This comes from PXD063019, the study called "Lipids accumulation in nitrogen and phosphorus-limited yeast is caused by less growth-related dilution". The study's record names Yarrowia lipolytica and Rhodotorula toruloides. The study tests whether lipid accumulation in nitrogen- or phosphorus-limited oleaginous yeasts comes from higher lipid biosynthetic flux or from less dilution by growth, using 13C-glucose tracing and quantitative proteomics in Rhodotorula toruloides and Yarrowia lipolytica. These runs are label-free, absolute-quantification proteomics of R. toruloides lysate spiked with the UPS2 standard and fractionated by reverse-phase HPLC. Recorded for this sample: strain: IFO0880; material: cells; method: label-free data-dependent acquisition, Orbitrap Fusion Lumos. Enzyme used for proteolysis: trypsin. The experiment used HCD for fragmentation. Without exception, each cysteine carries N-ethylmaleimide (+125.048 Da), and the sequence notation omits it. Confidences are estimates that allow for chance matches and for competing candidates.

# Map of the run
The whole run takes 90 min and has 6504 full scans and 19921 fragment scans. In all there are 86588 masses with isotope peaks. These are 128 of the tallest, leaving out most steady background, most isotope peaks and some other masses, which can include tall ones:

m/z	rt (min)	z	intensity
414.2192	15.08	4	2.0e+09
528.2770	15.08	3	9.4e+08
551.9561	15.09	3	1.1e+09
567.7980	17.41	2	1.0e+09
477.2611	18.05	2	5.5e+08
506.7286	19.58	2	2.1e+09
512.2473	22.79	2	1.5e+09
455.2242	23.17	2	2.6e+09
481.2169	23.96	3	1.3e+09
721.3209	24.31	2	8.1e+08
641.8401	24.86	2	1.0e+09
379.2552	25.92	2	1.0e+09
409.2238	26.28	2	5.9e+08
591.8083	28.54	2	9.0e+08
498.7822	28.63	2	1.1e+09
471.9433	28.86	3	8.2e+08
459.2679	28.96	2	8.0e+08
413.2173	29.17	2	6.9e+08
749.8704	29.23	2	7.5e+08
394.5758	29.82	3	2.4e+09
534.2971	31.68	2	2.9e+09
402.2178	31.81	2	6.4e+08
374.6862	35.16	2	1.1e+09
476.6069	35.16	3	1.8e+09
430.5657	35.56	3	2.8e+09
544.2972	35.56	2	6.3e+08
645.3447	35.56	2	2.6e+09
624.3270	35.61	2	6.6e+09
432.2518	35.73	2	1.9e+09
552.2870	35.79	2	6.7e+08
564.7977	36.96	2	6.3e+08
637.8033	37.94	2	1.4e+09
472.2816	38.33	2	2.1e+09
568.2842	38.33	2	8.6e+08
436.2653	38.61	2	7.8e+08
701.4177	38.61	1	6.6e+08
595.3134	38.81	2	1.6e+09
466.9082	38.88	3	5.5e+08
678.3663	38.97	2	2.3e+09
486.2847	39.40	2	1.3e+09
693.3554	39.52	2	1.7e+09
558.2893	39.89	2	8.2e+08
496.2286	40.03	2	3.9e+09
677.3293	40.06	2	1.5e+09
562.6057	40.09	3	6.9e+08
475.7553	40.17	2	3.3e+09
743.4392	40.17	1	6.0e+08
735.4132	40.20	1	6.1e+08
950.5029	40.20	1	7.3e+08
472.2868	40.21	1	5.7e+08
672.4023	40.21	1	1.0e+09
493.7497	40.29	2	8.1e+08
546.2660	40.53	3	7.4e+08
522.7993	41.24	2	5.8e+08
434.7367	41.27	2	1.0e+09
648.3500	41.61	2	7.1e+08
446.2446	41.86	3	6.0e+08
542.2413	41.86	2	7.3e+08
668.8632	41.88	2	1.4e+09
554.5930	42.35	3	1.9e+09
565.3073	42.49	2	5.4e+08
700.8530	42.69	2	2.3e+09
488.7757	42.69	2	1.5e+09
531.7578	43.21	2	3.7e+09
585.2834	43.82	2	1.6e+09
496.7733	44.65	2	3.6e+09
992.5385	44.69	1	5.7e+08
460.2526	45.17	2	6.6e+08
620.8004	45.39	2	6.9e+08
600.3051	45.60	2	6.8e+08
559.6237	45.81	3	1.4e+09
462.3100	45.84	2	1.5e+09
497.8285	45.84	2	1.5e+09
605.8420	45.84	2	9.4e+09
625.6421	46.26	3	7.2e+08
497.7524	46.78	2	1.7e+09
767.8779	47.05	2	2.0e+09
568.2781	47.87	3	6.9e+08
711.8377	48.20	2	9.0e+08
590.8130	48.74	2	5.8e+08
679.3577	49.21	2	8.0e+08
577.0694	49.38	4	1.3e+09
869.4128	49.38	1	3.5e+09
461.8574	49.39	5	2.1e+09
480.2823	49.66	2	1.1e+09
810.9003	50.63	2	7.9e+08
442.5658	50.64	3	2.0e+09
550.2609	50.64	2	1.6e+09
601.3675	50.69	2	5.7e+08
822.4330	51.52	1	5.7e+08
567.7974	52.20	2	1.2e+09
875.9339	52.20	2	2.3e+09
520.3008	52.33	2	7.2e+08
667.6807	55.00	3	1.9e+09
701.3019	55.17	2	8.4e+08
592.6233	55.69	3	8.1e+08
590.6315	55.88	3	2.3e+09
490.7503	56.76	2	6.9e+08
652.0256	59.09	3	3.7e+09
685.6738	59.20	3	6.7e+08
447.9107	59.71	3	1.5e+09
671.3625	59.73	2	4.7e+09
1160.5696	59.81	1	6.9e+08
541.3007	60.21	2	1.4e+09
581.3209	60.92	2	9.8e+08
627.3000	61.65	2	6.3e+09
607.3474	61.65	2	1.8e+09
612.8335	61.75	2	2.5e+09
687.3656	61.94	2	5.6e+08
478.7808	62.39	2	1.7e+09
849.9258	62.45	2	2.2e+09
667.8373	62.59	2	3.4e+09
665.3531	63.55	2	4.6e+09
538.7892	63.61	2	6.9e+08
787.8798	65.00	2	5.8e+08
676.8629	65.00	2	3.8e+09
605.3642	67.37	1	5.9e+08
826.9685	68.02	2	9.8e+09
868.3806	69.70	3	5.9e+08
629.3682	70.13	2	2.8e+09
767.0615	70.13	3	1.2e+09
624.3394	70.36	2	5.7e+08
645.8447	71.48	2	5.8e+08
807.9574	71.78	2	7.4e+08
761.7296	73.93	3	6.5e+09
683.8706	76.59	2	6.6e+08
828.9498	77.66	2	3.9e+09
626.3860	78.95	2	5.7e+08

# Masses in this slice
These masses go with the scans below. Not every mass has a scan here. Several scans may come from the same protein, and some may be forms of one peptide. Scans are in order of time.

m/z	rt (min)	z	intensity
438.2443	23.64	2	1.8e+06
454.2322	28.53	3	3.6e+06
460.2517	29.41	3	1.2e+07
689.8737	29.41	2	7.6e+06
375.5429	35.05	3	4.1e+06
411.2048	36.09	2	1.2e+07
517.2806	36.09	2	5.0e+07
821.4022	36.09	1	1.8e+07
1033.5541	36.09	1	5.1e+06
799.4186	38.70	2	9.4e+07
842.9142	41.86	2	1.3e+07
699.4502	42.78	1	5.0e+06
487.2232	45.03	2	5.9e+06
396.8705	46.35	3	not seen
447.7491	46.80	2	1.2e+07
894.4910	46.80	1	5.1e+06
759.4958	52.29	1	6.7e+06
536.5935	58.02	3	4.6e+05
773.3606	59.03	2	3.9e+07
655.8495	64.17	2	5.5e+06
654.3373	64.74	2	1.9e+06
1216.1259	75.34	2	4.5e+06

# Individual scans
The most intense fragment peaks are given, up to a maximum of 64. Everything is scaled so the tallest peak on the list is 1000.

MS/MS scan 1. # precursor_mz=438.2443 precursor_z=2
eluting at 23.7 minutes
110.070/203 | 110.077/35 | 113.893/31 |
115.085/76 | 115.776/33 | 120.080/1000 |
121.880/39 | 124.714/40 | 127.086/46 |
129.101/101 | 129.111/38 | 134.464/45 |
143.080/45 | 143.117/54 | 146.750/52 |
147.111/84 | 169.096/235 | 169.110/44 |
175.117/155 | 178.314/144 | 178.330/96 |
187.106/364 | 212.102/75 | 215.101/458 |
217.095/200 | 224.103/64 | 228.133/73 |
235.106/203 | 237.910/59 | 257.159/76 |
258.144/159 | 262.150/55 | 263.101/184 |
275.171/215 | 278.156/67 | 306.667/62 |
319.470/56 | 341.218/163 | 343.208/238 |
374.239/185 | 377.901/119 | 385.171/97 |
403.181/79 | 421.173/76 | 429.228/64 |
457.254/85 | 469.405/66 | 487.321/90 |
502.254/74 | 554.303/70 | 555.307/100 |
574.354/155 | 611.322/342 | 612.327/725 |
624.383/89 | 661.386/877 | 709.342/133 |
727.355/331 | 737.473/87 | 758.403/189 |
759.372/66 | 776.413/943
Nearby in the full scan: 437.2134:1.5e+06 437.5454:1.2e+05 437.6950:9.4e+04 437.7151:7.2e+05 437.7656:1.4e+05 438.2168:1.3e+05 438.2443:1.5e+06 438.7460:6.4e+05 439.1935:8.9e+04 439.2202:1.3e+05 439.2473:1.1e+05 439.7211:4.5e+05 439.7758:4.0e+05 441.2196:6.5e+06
Leading candidate: VDSSIVQK
Est. probability: 99%
Source protein: Proteophosphoglycan ppg4 (AAT19DRAFT_10834, A0A2S9ZY62)
Fragment ions: y1 = 147.111, y2 = 275.171, y3 = 374.239, y4 = 487.321, y5 = 574.354, y6 = 661.386, y7 = 776.413, b2 = 215.101, b5 = 502.254, y1-H2O = 129.101, y2-H2O = 257.159, y2-NH3 = 258.144, y7-H2O = 758.403, a2 = 187.106, internal IVQ = 341.218, internal DSSI = 403.181
Probably co-isolated: FDGPNPAR, 2+, precursor 437.21. Ions: y1 = 175.117, b2 = 263.101, y3 = 343.208, y4 = 457.254, y5 = 554.303, y6 = 611.322

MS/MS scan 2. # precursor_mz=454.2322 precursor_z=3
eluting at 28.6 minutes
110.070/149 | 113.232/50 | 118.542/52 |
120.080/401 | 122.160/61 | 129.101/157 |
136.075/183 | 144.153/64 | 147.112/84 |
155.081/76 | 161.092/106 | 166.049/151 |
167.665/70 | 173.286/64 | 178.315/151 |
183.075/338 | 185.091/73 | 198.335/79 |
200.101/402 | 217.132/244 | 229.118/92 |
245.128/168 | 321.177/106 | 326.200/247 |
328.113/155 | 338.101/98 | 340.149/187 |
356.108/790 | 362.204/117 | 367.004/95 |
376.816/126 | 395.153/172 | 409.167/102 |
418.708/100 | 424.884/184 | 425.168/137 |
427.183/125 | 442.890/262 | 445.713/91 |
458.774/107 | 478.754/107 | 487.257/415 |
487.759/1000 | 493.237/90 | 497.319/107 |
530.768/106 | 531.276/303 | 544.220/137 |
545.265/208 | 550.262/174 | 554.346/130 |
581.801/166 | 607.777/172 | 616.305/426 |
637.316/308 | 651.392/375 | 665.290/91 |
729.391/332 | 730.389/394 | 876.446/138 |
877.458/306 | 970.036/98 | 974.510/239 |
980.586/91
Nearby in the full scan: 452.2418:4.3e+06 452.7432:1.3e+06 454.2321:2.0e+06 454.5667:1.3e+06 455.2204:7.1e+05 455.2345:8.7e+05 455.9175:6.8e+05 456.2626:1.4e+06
Leading candidate: AQTSPFLASHSSK
Est. probability: 99%
Source protein: Proteophosphoglycan ppg4 (AAT19DRAFT_10834, A0A2S9ZY62)
Fragment ions: y1 = 147.112, y3 = 321.177, y3 2+ = 161.092, y5 = 545.265, y6 = 616.305, y7 = 729.391, y8 = 876.446, y9 2+ = 487.257, y10 2+ = 530.768, b2 = 200.101, y1-H2O = 129.101, y9-NH3 2+ = 478.754, b2-NH3 = 183.075, H immonium = 110.070, F immonium = 120.080

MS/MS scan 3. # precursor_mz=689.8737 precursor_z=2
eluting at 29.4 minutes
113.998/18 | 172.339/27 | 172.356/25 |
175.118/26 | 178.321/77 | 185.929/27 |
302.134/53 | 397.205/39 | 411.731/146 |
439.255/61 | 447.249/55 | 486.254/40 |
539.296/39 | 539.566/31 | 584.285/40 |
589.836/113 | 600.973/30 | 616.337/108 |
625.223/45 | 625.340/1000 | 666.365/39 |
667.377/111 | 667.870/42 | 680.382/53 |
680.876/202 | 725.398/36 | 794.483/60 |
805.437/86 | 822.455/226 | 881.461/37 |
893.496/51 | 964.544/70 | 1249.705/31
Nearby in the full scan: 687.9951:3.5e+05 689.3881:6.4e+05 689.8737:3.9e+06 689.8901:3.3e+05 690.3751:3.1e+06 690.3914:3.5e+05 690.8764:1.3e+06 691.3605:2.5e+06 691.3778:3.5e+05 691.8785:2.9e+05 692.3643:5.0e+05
Leading candidate: AETLAAPPAERPR
Est. probability: 99%
Source protein: Proteophosphoglycan ppg4 (AAT19DRAFT_10834, A0A2S9ZY62)
Fragment ions: y1 = 175.118, y6 = 725.398, y7 = 822.455, y7 2+ = 411.731, y8 = 893.496, y8 2+ = 447.249, y11 2+ = 589.836, b3 = 302.134, b5 = 486.254, b4-H2O = 397.205

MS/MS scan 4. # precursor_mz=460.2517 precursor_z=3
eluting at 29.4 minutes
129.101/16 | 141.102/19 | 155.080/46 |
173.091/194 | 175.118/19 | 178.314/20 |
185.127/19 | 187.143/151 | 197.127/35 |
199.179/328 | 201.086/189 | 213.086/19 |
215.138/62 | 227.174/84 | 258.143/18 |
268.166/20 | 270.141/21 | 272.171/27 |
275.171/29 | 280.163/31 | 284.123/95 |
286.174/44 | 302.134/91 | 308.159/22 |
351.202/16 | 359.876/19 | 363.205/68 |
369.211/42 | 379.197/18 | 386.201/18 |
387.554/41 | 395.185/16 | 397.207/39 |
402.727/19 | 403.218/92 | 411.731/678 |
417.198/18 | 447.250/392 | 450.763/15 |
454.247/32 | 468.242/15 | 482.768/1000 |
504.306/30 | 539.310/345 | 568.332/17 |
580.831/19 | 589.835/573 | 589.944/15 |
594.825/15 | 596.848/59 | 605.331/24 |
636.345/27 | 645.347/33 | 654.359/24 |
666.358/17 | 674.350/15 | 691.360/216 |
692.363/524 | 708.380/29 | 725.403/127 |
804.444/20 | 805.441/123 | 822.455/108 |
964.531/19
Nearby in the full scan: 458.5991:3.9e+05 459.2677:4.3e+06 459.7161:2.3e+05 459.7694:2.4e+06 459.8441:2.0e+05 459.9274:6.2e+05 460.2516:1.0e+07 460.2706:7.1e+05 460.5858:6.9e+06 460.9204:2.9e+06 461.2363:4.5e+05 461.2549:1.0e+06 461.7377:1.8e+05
Same neutral mass as scan 3, in a different charge state and at about the same time. Recurring here: scan 3's b3, y1, y6, y7, y7 2+, y8 2+ and y11 2+.
Leading candidate: AETLAAPPAERPR
Est. probability: 99%
Source protein: Proteophosphoglycan ppg4 (AAT19DRAFT_10834, A0A2S9ZY62)
Fragment ions: y1 = 175.118, y2 = 272.171, y6 = 725.403, y6 2+ = 363.205, y7 = 822.455, y7 2+ = 411.731, y8 2+ = 447.250, y9 = 964.531, y9 2+ = 482.768, y10 2+ = 539.310, y10 3+ = 359.876, y11 2+ = 589.835, y12 2+ = 654.359, b2 = 201.086, b3 = 302.134, y6-NH3 = 708.380, y7-H2O = 804.444, y7-H2O 2+ = 402.727, y7-NH3 2+ = 403.218, y11-H2O 2+ = 580.831, y12-H2O 2+ = 645.347, b3-H2O = 284.123, b4-H2O = 397.207, b5-H2O = 468.242, a2 = 173.091, parent-H2O 3+ = 454.247, internal LA = 185.127, internal TL-CO = 187.143, internal TL-H2O = 197.127, internal TL = 215.138, internal TLA-H2O = 268.166, internal TLA = 286.174

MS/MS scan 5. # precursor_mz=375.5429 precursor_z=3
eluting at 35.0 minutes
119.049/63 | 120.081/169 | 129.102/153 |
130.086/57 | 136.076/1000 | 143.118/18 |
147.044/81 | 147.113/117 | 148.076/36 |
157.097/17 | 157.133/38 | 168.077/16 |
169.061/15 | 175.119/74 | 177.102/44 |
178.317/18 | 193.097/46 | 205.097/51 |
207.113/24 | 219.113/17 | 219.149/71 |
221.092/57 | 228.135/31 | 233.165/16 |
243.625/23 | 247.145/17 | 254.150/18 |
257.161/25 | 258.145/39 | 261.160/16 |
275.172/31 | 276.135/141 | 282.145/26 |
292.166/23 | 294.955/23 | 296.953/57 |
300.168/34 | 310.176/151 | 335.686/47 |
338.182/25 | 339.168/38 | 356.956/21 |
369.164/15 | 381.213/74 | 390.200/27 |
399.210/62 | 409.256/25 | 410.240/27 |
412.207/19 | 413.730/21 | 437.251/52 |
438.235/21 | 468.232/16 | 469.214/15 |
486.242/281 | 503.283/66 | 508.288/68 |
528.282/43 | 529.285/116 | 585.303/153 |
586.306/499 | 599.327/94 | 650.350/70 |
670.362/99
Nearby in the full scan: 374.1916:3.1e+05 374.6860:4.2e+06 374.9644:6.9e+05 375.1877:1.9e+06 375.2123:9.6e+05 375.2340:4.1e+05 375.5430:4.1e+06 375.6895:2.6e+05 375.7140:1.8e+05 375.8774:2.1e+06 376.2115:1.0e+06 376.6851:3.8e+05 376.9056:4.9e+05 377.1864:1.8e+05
Leading candidate: QGLGVALSSHR
Est. probability: 99%
Source protein: 26S proteasome regulatory subunit RPN2 (FGENESH: predicted gene_3.233, A0A0K3CFE6)
Fragment ions: y1 = 175.119, y3 = 399.210, y4 = 486.242, y4 2+ = 243.625, y5 = 599.327, y5 2+ = 300.168, y6 = 670.362, y6 2+ = 335.686, y8 2+ = 413.730, y4-H2O = 468.232, y4-NH3 = 469.214, b2-H2O = 168.077, b2-NH3 = 169.061, b3-NH3 = 282.145, b4-H2O = 338.182, b4-NH3 = 339.168, b5-H2O = 437.251, b5-NH3 = 438.235, b6-H2O = 508.288, internal GLG = 228.135

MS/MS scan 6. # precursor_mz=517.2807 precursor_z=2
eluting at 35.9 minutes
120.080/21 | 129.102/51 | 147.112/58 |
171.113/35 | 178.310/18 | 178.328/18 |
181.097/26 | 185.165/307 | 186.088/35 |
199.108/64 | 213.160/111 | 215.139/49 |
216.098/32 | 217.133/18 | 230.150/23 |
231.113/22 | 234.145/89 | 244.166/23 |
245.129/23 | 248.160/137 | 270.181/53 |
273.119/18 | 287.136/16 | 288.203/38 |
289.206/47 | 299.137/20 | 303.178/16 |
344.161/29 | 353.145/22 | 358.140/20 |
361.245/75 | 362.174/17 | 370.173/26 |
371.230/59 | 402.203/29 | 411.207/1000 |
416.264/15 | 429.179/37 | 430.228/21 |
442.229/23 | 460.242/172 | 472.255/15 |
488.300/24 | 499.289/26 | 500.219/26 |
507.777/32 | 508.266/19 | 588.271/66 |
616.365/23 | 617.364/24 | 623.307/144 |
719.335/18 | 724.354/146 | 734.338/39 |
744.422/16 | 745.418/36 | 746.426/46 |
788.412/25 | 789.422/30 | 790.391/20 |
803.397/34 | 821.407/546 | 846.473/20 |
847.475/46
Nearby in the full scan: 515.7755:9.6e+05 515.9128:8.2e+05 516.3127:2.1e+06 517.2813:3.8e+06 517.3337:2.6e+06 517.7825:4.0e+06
Leading candidate: VLPTYPESK
Est. probability: 95%
Source protein: Glutathione reductase (AAT19DRAFT_15482, A0A2T0A7E1)
Fragment ions: y1 = 147.112, y2 = 234.145, y4 = 460.242, y5 = 623.307, y6 = 724.354, y7 = 821.407, y7 2+ = 411.207, b2 = 213.160, y1-H2O = 129.102, y4-H2O = 442.229, y7-H2O = 803.397, y7-H2O 2+ = 402.203, a2 = 185.165, internal PT-CO = 171.113, internal PT-H2O = 181.097, internal PT = 199.108, internal PTY-H2O = 344.161, internal PTY = 362.174, internal PTYPE = 588.271

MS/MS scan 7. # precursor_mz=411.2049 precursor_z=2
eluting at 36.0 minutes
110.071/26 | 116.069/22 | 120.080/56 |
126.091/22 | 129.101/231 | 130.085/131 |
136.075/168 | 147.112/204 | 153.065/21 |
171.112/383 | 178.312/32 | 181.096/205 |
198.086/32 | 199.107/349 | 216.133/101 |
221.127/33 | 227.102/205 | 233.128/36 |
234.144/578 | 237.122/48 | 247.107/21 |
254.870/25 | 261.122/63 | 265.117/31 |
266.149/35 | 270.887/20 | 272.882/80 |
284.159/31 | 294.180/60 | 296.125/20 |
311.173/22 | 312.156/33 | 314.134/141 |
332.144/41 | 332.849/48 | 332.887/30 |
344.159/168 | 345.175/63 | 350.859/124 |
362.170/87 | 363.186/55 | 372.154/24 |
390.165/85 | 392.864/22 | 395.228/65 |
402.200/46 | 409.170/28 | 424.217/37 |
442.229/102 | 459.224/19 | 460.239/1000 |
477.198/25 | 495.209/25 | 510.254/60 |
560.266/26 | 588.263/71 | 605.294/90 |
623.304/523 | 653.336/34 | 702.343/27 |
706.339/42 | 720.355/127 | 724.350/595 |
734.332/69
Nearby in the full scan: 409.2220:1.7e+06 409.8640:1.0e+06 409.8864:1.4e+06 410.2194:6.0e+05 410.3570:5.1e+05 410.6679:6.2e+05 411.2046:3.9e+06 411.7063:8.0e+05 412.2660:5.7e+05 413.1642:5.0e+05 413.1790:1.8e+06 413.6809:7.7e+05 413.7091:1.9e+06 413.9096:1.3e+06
Relative to scan 6, the neutral mass is about 212.15 Da lighter. The two peak together, so the shorter may have broken off the longer in the ion source. Shared peaks include scan 6's y1, y2, y4, y5 and y6.
Leading candidate: PTYPESK
Est. probability: 99%
Source protein: Glutathione reductase (AAT19DRAFT_15482, A0A2T0A7E1)
Fragment ions: y1 = 147.112, y2 = 234.144, y3 = 363.186, y4 = 460.239, y5 = 623.304, y5 2+ = 312.156, y6 = 724.350, b2 = 199.107, b3 = 362.170, b4 = 459.224, b5 = 588.263, y1-H2O = 129.101, y1-NH3 = 130.085, y2-H2O = 216.133, y3-H2O = 345.175, y4-H2O = 442.229, y5-H2O = 605.294, y6-H2O = 706.339, b2-H2O = 181.096, b3-H2O = 344.159, a2 = 171.112, parent-H2O 2+ = 402.200, internal PE = 227.102, internal YP-CO = 233.128, internal TY-CO = 237.122, internal TY-H2O = 247.107, internal YP = 261.122, internal TY = 265.117, internal PES-H2O = 296.125, internal PES = 314.134, internal YPE-H2O = 372.154, internal YPE = 390.165, internal YPES = 477.198, Y immonium = 136.075

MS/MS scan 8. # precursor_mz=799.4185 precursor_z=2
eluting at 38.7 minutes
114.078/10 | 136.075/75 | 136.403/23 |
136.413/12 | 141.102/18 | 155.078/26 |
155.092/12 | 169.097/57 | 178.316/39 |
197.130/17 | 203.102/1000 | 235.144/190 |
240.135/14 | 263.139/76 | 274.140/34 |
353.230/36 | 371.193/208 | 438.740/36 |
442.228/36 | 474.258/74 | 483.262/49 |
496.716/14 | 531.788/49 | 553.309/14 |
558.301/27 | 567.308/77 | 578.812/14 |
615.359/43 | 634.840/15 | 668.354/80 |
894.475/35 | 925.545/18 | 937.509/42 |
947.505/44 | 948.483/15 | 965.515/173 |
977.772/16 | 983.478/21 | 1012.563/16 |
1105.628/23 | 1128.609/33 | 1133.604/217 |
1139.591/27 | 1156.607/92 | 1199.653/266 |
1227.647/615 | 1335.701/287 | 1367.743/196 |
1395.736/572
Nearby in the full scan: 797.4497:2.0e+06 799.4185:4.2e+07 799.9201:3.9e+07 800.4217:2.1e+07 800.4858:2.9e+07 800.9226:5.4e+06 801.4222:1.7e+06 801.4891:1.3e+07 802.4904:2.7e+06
Leading candidate: YVPVRPVNSGSAPAPS
Est. probability: 99%
Source protein: 26S proteasome regulatory subunit RPN2 (FGENESH: predicted gene_3.233, A0A0K3CFE6)
Fragment ions: y2 = 203.102, y3 = 274.140, y4 = 371.193, y5 = 442.228, y11 = 983.478, y14 = 1335.701, y14 2+ = 668.354, b2 = 263.139, b5 = 615.359, b9 = 1012.563, b11 = 1156.607, b11 2+ = 578.812, b12 = 1227.647, b14 = 1395.736, a2 = 235.144, a11 = 1128.609, a12 = 1199.653, a14 = 1367.743, internal AP-CO = 141.102, internal AP = 169.097, internal VP = 197.130, internal APA = 240.135, internal PVR = 353.230, Y immonium = 136.075

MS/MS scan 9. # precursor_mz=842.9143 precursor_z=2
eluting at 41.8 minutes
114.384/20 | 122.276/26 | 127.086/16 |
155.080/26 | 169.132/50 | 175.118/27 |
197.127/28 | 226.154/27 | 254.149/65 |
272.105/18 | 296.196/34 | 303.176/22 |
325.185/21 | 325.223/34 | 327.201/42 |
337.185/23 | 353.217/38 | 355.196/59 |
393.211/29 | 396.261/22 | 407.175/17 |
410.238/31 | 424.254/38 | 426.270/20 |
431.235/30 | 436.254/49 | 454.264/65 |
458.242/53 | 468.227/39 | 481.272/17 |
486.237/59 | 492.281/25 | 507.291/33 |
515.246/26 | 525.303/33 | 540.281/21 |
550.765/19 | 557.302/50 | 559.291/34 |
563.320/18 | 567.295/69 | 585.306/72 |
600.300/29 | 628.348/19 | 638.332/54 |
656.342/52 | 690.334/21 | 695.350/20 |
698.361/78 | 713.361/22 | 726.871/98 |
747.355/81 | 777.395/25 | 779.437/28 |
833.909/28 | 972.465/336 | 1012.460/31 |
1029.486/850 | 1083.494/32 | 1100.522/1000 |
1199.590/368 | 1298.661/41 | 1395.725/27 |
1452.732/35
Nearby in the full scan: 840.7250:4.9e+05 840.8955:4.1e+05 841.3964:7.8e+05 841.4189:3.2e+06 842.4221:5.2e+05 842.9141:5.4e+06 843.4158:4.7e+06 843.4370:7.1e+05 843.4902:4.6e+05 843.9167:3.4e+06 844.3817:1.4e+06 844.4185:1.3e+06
Leading candidate: MTGPVVAGPQGMQQQR
Est. probability: 99%
Source protein: BY PROTMAP: gi|647399240|emb|CDR43805.1| RHTO0S08e06018g1_1 [Rhodosporidium toruloides] (FGENESH: predicted gene_5.502, A0A0K3CIN7)
Fragment ions: y1 = 175.118, y2 = 303.176, y3 = 431.235, y4 = 559.291, y5 = 690.334, y6 = 747.355, y8 = 972.465, y9 = 1029.486, y9 2+ = 515.246, y10 = 1100.522, y10 2+ = 550.765, y11 = 1199.590, y11 2+ = 600.300, y12 = 1298.661, y13 2+ = 698.361, y14 = 1452.732, y14 2+ = 726.871, y15 2+ = 777.395, b5 = 486.237, b6 = 585.306, b7 = 656.342, b8 = 713.361, y9-NH3 = 1012.460, y10-NH3 = 1083.494, b3-H2O = 272.105, b5-H2O = 468.227, b6-H2O = 567.295, b7-H2O = 638.332, b8-H2O = 695.350, a5 = 458.242, a7 = 628.348, parent-H2O 2+ = 833.909, internal GP-CO = 127.086, internal GP = 155.080, internal PV-CO = 169.132, internal PV = 197.127, internal GPV = 254.149, internal PVV = 296.196, internal VAGP = 325.185, internal VVAG = 327.201, internal GPVV = 353.217, internal TGPV = 355.196, internal PVVAG = 424.254

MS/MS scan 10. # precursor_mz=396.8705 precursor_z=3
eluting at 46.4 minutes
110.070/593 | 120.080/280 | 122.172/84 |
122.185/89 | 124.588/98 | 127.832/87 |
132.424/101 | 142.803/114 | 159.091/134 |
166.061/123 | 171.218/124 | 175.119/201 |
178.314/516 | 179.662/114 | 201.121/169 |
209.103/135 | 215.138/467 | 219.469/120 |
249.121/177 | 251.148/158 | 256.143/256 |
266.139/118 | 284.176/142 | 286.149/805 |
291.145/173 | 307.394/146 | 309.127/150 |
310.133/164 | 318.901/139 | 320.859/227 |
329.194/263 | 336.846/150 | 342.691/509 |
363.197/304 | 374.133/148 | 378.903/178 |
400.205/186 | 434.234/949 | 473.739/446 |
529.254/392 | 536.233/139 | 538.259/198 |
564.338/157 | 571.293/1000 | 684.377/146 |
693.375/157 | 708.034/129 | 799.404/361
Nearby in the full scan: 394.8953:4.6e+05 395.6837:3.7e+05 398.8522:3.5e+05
Leading candidate: IEFDIHASTR
Est. probability: 99%
Source protein: Proteophosphoglycan ppg4 (AAT19DRAFT_10834, A0A2S9ZY62)
Fragment ions: y1 = 175.119, y3 = 363.197, y4 = 434.234, y5 = 571.293, y5 2+ = 286.149, y6 = 684.377, y6 2+ = 342.691, y7 = 799.404, y7 2+ = 400.205, y8 2+ = 473.739, y9 2+ = 538.259, y9-H2O 2+ = 529.254, a2 = 215.138, internal HA = 209.103, internal IH = 251.148, H immonium = 110.070, F immonium = 120.080

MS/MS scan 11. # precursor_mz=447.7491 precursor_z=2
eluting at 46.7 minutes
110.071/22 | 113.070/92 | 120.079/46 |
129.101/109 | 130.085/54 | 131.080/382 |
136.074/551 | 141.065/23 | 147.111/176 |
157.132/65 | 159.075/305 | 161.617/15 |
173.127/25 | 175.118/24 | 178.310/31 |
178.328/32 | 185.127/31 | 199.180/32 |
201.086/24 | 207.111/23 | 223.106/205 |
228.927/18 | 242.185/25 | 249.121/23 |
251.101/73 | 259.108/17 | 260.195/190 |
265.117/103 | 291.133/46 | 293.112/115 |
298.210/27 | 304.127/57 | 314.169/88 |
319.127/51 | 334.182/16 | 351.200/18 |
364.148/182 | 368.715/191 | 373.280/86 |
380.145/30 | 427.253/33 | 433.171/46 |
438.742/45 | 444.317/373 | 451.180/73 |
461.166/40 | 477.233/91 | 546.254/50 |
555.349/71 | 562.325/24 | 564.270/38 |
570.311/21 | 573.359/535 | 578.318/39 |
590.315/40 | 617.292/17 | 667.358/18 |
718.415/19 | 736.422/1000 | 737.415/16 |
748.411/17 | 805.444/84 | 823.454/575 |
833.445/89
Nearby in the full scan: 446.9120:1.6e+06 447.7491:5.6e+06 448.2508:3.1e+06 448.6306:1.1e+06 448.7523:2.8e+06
Leading candidate: ASYEALLK
Est. probability: 99%
Source protein: HIT-like domain-containing protein (AAT19DRAFT_10224, A0A2T0A033)
Fragment ions: y1 = 147.111, y2 = 260.195, y3 = 373.280, y4 = 444.317, y5 = 573.359, y6 = 736.422, y6 2+ = 368.715, y7 = 823.454, b2 = 159.075, b4 = 451.180, y1-H2O = 129.101, y1-NH3 = 130.085, y2-H2O = 242.185, y5-H2O = 555.349, y6-H2O = 718.415, y7-H2O = 805.444, b2-H2O = 141.065, b3-H2O = 304.127, b4-H2O = 433.171, b6-H2O = 617.292, a2 = 131.080, parent-H2O 2+ = 438.742, internal AL-CO = 157.132, internal AL = 185.127, internal EA = 201.086, internal SY-CO = 223.106, internal SY = 251.101, internal YE-CO = 265.117, internal YE = 293.112, internal ALL = 298.210, internal EAL = 314.169, internal YEA = 364.148, internal SYE = 380.145, internal EALL = 427.253, internal YEAL = 477.233, Y immonium = 136.074

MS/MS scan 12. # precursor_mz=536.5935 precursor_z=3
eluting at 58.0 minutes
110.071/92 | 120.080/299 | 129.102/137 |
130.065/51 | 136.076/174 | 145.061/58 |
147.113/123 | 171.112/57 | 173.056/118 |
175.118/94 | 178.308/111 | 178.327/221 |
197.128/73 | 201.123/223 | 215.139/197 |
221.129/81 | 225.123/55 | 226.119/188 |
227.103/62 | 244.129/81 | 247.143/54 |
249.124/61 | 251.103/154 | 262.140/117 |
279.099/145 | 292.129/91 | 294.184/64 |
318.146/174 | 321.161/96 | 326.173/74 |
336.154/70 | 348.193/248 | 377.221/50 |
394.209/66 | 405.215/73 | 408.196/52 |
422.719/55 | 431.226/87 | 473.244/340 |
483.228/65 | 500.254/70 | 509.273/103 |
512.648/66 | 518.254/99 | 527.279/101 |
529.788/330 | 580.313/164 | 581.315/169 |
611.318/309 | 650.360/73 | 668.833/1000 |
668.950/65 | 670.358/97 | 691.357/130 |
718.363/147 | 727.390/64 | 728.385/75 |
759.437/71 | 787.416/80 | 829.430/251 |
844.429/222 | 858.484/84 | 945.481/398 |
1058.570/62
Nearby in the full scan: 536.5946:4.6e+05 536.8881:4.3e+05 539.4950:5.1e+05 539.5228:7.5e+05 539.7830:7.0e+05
Leading candidate: DGVDYITGHAAFVDK
Est. probability: 99%
Source protein: Glutathione reductase (AAT19DRAFT_15482, A0A2T0A7E1)
Fragment ions: y1 = 147.113, y2 = 262.140, y6 = 650.360, y7 = 787.416, y7 2+ = 394.209, y8 = 844.429, y8 2+ = 422.719, y9 = 945.481, y9 2+ = 473.244, y10 = 1058.570, y10 2+ = 529.788, y11 2+ = 611.318, y12 2+ = 668.833, y13 2+ = 718.363, b2 = 173.056, y1-H2O = 129.102, a2 = 145.061, a3 = 244.129, internal IT-H2O = 197.128, internal IT = 215.139, internal FV = 247.143, internal DY-CO = 251.103, internal DY = 279.099, H immonium = 110.071, F immonium = 120.080, Y immonium = 136.076

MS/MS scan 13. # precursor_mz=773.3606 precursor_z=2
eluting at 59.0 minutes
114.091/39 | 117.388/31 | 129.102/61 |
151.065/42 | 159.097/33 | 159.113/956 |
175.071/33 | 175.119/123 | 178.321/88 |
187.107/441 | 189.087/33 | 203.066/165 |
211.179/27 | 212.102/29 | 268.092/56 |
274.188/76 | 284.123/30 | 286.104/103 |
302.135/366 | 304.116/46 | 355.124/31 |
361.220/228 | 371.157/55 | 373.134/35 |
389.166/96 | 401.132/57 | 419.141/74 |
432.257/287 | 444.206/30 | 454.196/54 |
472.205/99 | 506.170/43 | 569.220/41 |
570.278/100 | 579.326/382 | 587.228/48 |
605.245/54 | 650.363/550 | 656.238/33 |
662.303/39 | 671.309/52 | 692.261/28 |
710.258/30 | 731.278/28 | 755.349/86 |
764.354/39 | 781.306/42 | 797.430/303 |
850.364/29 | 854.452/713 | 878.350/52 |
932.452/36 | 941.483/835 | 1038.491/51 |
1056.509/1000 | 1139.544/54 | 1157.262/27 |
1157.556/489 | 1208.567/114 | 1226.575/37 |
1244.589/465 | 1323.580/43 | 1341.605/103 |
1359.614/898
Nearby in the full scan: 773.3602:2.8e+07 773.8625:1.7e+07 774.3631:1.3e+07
Leading candidate: SVDSTDSGFAFASVR
Est. probability: 99%
Source protein: BY PROTMAP: gi|472582765|gb|EMS20436.1| Magnesium transporter family protein [Rhodosporidium toruloides NP11] gi|647402020|emb|CDR48327.1| RHTO0S17e01288g1_1 [Rhodosporidium toruloides] (FGENESH: predicted gene_13.95, A0A0K3CL81)
Fragment ions: y1 = 175.119, y2 = 274.188, y3 = 361.220, y4 = 432.257, y5 = 579.326, y6 = 650.363, y7 = 797.430, y8 = 854.452, y9 = 941.483, y10 = 1056.509, y11 = 1157.556, y12 = 1244.589, y13 = 1359.614, b2 = 187.107, b3 = 302.135, b4 = 389.166, b6 = 605.245, y10-H2O = 1038.491, y11-H2O = 1139.544, y11-H2O 2+ = 570.278, y12-H2O = 1226.575, y13-H2O = 1341.605, y13-H2O 2+ = 671.309, b3-H2O = 284.123, b4-H2O = 371.157, b5-H2O = 472.205, b6-H2O = 587.228, b8-H2O = 731.278, b9-H2O = 878.350, a2 = 159.113, parent-H2O 2+ = 764.354, internal DS-CO = 175.071, internal ST = 189.087, internal DS = 203.066, internal DST-H2O = 286.104, internal DST = 304.116, internal DSTD = 419.141

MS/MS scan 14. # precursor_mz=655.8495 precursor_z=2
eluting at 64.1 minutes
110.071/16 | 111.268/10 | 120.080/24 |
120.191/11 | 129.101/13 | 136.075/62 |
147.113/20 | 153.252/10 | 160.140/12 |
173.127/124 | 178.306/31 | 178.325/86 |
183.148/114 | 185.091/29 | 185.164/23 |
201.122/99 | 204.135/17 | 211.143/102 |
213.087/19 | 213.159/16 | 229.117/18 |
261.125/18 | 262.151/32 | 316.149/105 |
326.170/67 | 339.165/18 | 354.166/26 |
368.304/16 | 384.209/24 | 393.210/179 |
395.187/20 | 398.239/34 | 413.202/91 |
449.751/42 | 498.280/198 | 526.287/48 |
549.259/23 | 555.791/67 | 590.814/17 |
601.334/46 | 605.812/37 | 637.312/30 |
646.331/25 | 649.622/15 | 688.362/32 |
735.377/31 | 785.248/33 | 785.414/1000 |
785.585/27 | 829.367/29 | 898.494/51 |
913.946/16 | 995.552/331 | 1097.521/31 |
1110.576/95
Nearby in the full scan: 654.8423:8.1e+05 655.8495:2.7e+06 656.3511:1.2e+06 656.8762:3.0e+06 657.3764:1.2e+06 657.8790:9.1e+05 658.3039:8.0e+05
Leading candidate: SLDPLPSPLESR
Est. probability: 99%
Source protein: FGENESH: predicted gene_12.1 protein (FGENESH: predicted gene_12.1, A0A0K3CND5)
Fragment ions: y2 = 262.151, y5 = 601.334, y6 = 688.362, y7 = 785.414, y7 2+ = 393.210, y8 = 898.494, y8 2+ = 449.751, y9 = 995.552, y9 2+ = 498.280, y10 = 1110.576, y10 2+ = 555.791, b2 = 201.122, b3 = 316.149, b4 = 413.202, b5 = 526.287, y7-H2O 2+ = 384.209, b4-H2O = 395.187, a2 = 173.127, internal PL-CO = 183.148, internal PS = 185.091, internal PL = 211.143, internal DP = 213.087, internal LD = 229.117, internal LDP = 326.170

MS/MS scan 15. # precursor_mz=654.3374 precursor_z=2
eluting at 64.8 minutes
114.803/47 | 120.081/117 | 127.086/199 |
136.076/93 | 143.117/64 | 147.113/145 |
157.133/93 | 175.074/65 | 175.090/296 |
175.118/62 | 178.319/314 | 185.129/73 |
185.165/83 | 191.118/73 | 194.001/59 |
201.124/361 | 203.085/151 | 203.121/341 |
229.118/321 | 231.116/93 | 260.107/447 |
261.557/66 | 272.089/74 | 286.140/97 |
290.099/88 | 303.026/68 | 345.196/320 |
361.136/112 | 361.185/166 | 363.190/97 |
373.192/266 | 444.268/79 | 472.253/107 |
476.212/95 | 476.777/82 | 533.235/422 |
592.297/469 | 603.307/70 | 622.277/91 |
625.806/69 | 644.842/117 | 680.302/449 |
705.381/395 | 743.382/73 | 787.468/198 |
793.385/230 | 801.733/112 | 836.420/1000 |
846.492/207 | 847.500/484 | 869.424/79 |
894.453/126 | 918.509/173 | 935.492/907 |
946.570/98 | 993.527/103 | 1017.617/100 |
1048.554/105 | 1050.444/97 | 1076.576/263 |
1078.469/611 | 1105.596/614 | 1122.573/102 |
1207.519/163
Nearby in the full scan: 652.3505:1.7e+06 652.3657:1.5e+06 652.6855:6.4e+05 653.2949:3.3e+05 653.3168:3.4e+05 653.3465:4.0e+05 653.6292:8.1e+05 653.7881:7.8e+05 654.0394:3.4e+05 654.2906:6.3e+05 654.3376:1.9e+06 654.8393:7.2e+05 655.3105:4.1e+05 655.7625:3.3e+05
Leading candidate: AMGLVMLGTASEK
Est. probability: 99%
Source protein: 26S proteasome regulatory subunit RPN2 (FGENESH: predicted gene_3.233, A0A0K3CFE6)
Fragment ions: y1 = 147.113, y3 = 363.190, y6 = 592.297, y7 = 705.381, y8 = 836.420, y9 = 935.492, y11 = 1105.596, b2 = 203.085, b3 = 260.107, b4 = 373.192, b5 = 472.253, b6 = 603.307, a2 = 175.090, a4 = 345.196, a5 = 444.268

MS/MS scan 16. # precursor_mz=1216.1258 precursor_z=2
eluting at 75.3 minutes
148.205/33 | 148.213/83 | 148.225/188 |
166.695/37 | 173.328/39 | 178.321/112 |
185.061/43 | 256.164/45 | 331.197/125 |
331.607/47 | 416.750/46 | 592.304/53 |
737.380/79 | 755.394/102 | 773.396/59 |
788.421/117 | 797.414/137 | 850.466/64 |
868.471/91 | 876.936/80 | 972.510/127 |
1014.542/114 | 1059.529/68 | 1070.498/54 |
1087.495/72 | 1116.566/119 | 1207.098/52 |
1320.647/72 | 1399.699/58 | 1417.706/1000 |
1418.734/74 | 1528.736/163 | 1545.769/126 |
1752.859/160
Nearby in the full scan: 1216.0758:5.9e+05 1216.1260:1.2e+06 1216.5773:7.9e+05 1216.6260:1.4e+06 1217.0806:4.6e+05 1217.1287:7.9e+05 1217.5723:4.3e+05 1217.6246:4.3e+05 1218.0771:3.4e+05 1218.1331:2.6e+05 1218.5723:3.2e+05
Leading candidate: LAALETSSIQPGFGSPSPVNFPSK
Est. probability: 90%
Source protein: FGENESH: predicted gene_12.1 protein (FGENESH: predicted gene_12.1, A0A0K3CND5)
Fragment ions: y3 = 331.197, y5 = 592.304, y7 = 788.421, y9 = 972.510, y10 = 1059.529, y11 = 1116.566, y13 = 1320.647, y14 = 1417.706, y15 = 1545.769, b3 = 256.164, b8 = 773.396, b10 = 1014.542, y14-H2O = 1399.699, y15-NH3 = 1528.736, b8-H2O = 755.394, b9-H2O = 868.471, parent-H2O 2+ = 1207.098

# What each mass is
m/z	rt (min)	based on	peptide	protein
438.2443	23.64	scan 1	VDSSIVQK	Proteophosphoglycan ppg4 (A0A2S9ZY62)
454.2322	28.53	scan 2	AQTSPFLASHSSK	Proteophosphoglycan ppg4 (A0A2S9ZY62)
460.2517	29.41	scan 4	AETLAAPPAERPR	Proteophosphoglycan ppg4 (A0A2S9ZY62)
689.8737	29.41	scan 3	AETLAAPPAERPR	Proteophosphoglycan ppg4 (A0A2S9ZY62)
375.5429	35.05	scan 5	QGLGVALSSHR	26S proteasome regulatory subunit RPN2 (A0A0K3CFE6)
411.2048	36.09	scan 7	PTYPESK	Glutathione reductase (A0A2T0A7E1)
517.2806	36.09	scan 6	VLPTYPESK	Glutathione reductase (A0A2T0A7E1)
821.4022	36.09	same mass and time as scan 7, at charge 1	PTYPESK	Glutathione reductase (A0A2T0A7E1)
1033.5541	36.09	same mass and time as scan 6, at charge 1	VLPTYPESK	Glutathione reductase (A0A2T0A7E1)
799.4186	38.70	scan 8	YVPVRPVNSGSAPAPS	26S proteasome regulatory subunit RPN2 (A0A0K3CFE6)
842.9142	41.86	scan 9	MTGPVVAGPQGMQQQR	BY PROTMAP: gi|647399240|emb|CDR43805.1| RHTO0S08e06018g1_1 [Rhodosporidium toruloides] (A0A0K3CIN7)
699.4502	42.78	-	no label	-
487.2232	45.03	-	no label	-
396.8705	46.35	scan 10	IEFDIHASTR	Proteophosphoglycan ppg4 (A0A2S9ZY62)
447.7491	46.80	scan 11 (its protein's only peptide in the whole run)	ASYEALLK	HIT-like domain-containing protein (A0A2T0A033) (rests on one peptide)
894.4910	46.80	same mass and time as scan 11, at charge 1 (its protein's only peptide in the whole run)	ASYEALLK	HIT-like domain-containing protein (A0A2T0A033) (rests on one peptide)
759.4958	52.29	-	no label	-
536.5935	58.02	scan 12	DGVDYITGHAAFVDK	Glutathione reductase (A0A2T0A7E1)
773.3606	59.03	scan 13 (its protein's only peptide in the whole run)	SVDSTDSGFAFASVR	BY PROTMAP: gi|472582765|gb|EMS20436.1| Magnesium transporter family protein [Rhodosporidium toruloides NP11] gi|647402020|emb|CDR48327.1| RHTO0S17e01288g1_1 [Rhodosporidium toruloides] (A0A0K3CL81) (rests on one peptide)
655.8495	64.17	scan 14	SLDPLPSPLESR	FGENESH: predicted gene_12.1 protein (A0A0K3CND5)
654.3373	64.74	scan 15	AMGLVMLGTASEK	26S proteasome regulatory subunit RPN2 (A0A0K3CFE6)
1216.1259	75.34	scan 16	LAALETSSIQPGFGSPSPVNFPSK	FGENESH: predicted gene_12.1 protein (A0A0K3CND5)

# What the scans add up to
- Scans 1, 2, 3, 4 and 10: 4 peptides of Proteophosphoglycan ppg4 (AAT19DRAFT_10834, A0A2S9ZY62). These scans cover residues 512-521, 696-703, 932-944 and 1111-1123 of its 1683 residues.
- Scans 5, 8 and 15: 3 peptides of 26S proteasome regulatory subunit RPN2 (FGENESH: predicted gene_3.233, A0A0K3CFE6). These scans cover residues 161-171, 521-533 and 930-945 of its 1035 residues.
- Scans 6, 7 and 12: 3 peptides of Glutathione reductase (AAT19DRAFT_15482, A0A2T0A7E1). These scans cover residues 122-136 and 141-149 of its 490 residues.
- Scans 14 and 16: 2 peptides of FGENESH: predicted gene_12.1 protein (FGENESH: predicted gene_12.1, A0A0K3CND5). These scans cover residues 59-70 and 297-320 of its 788 residues.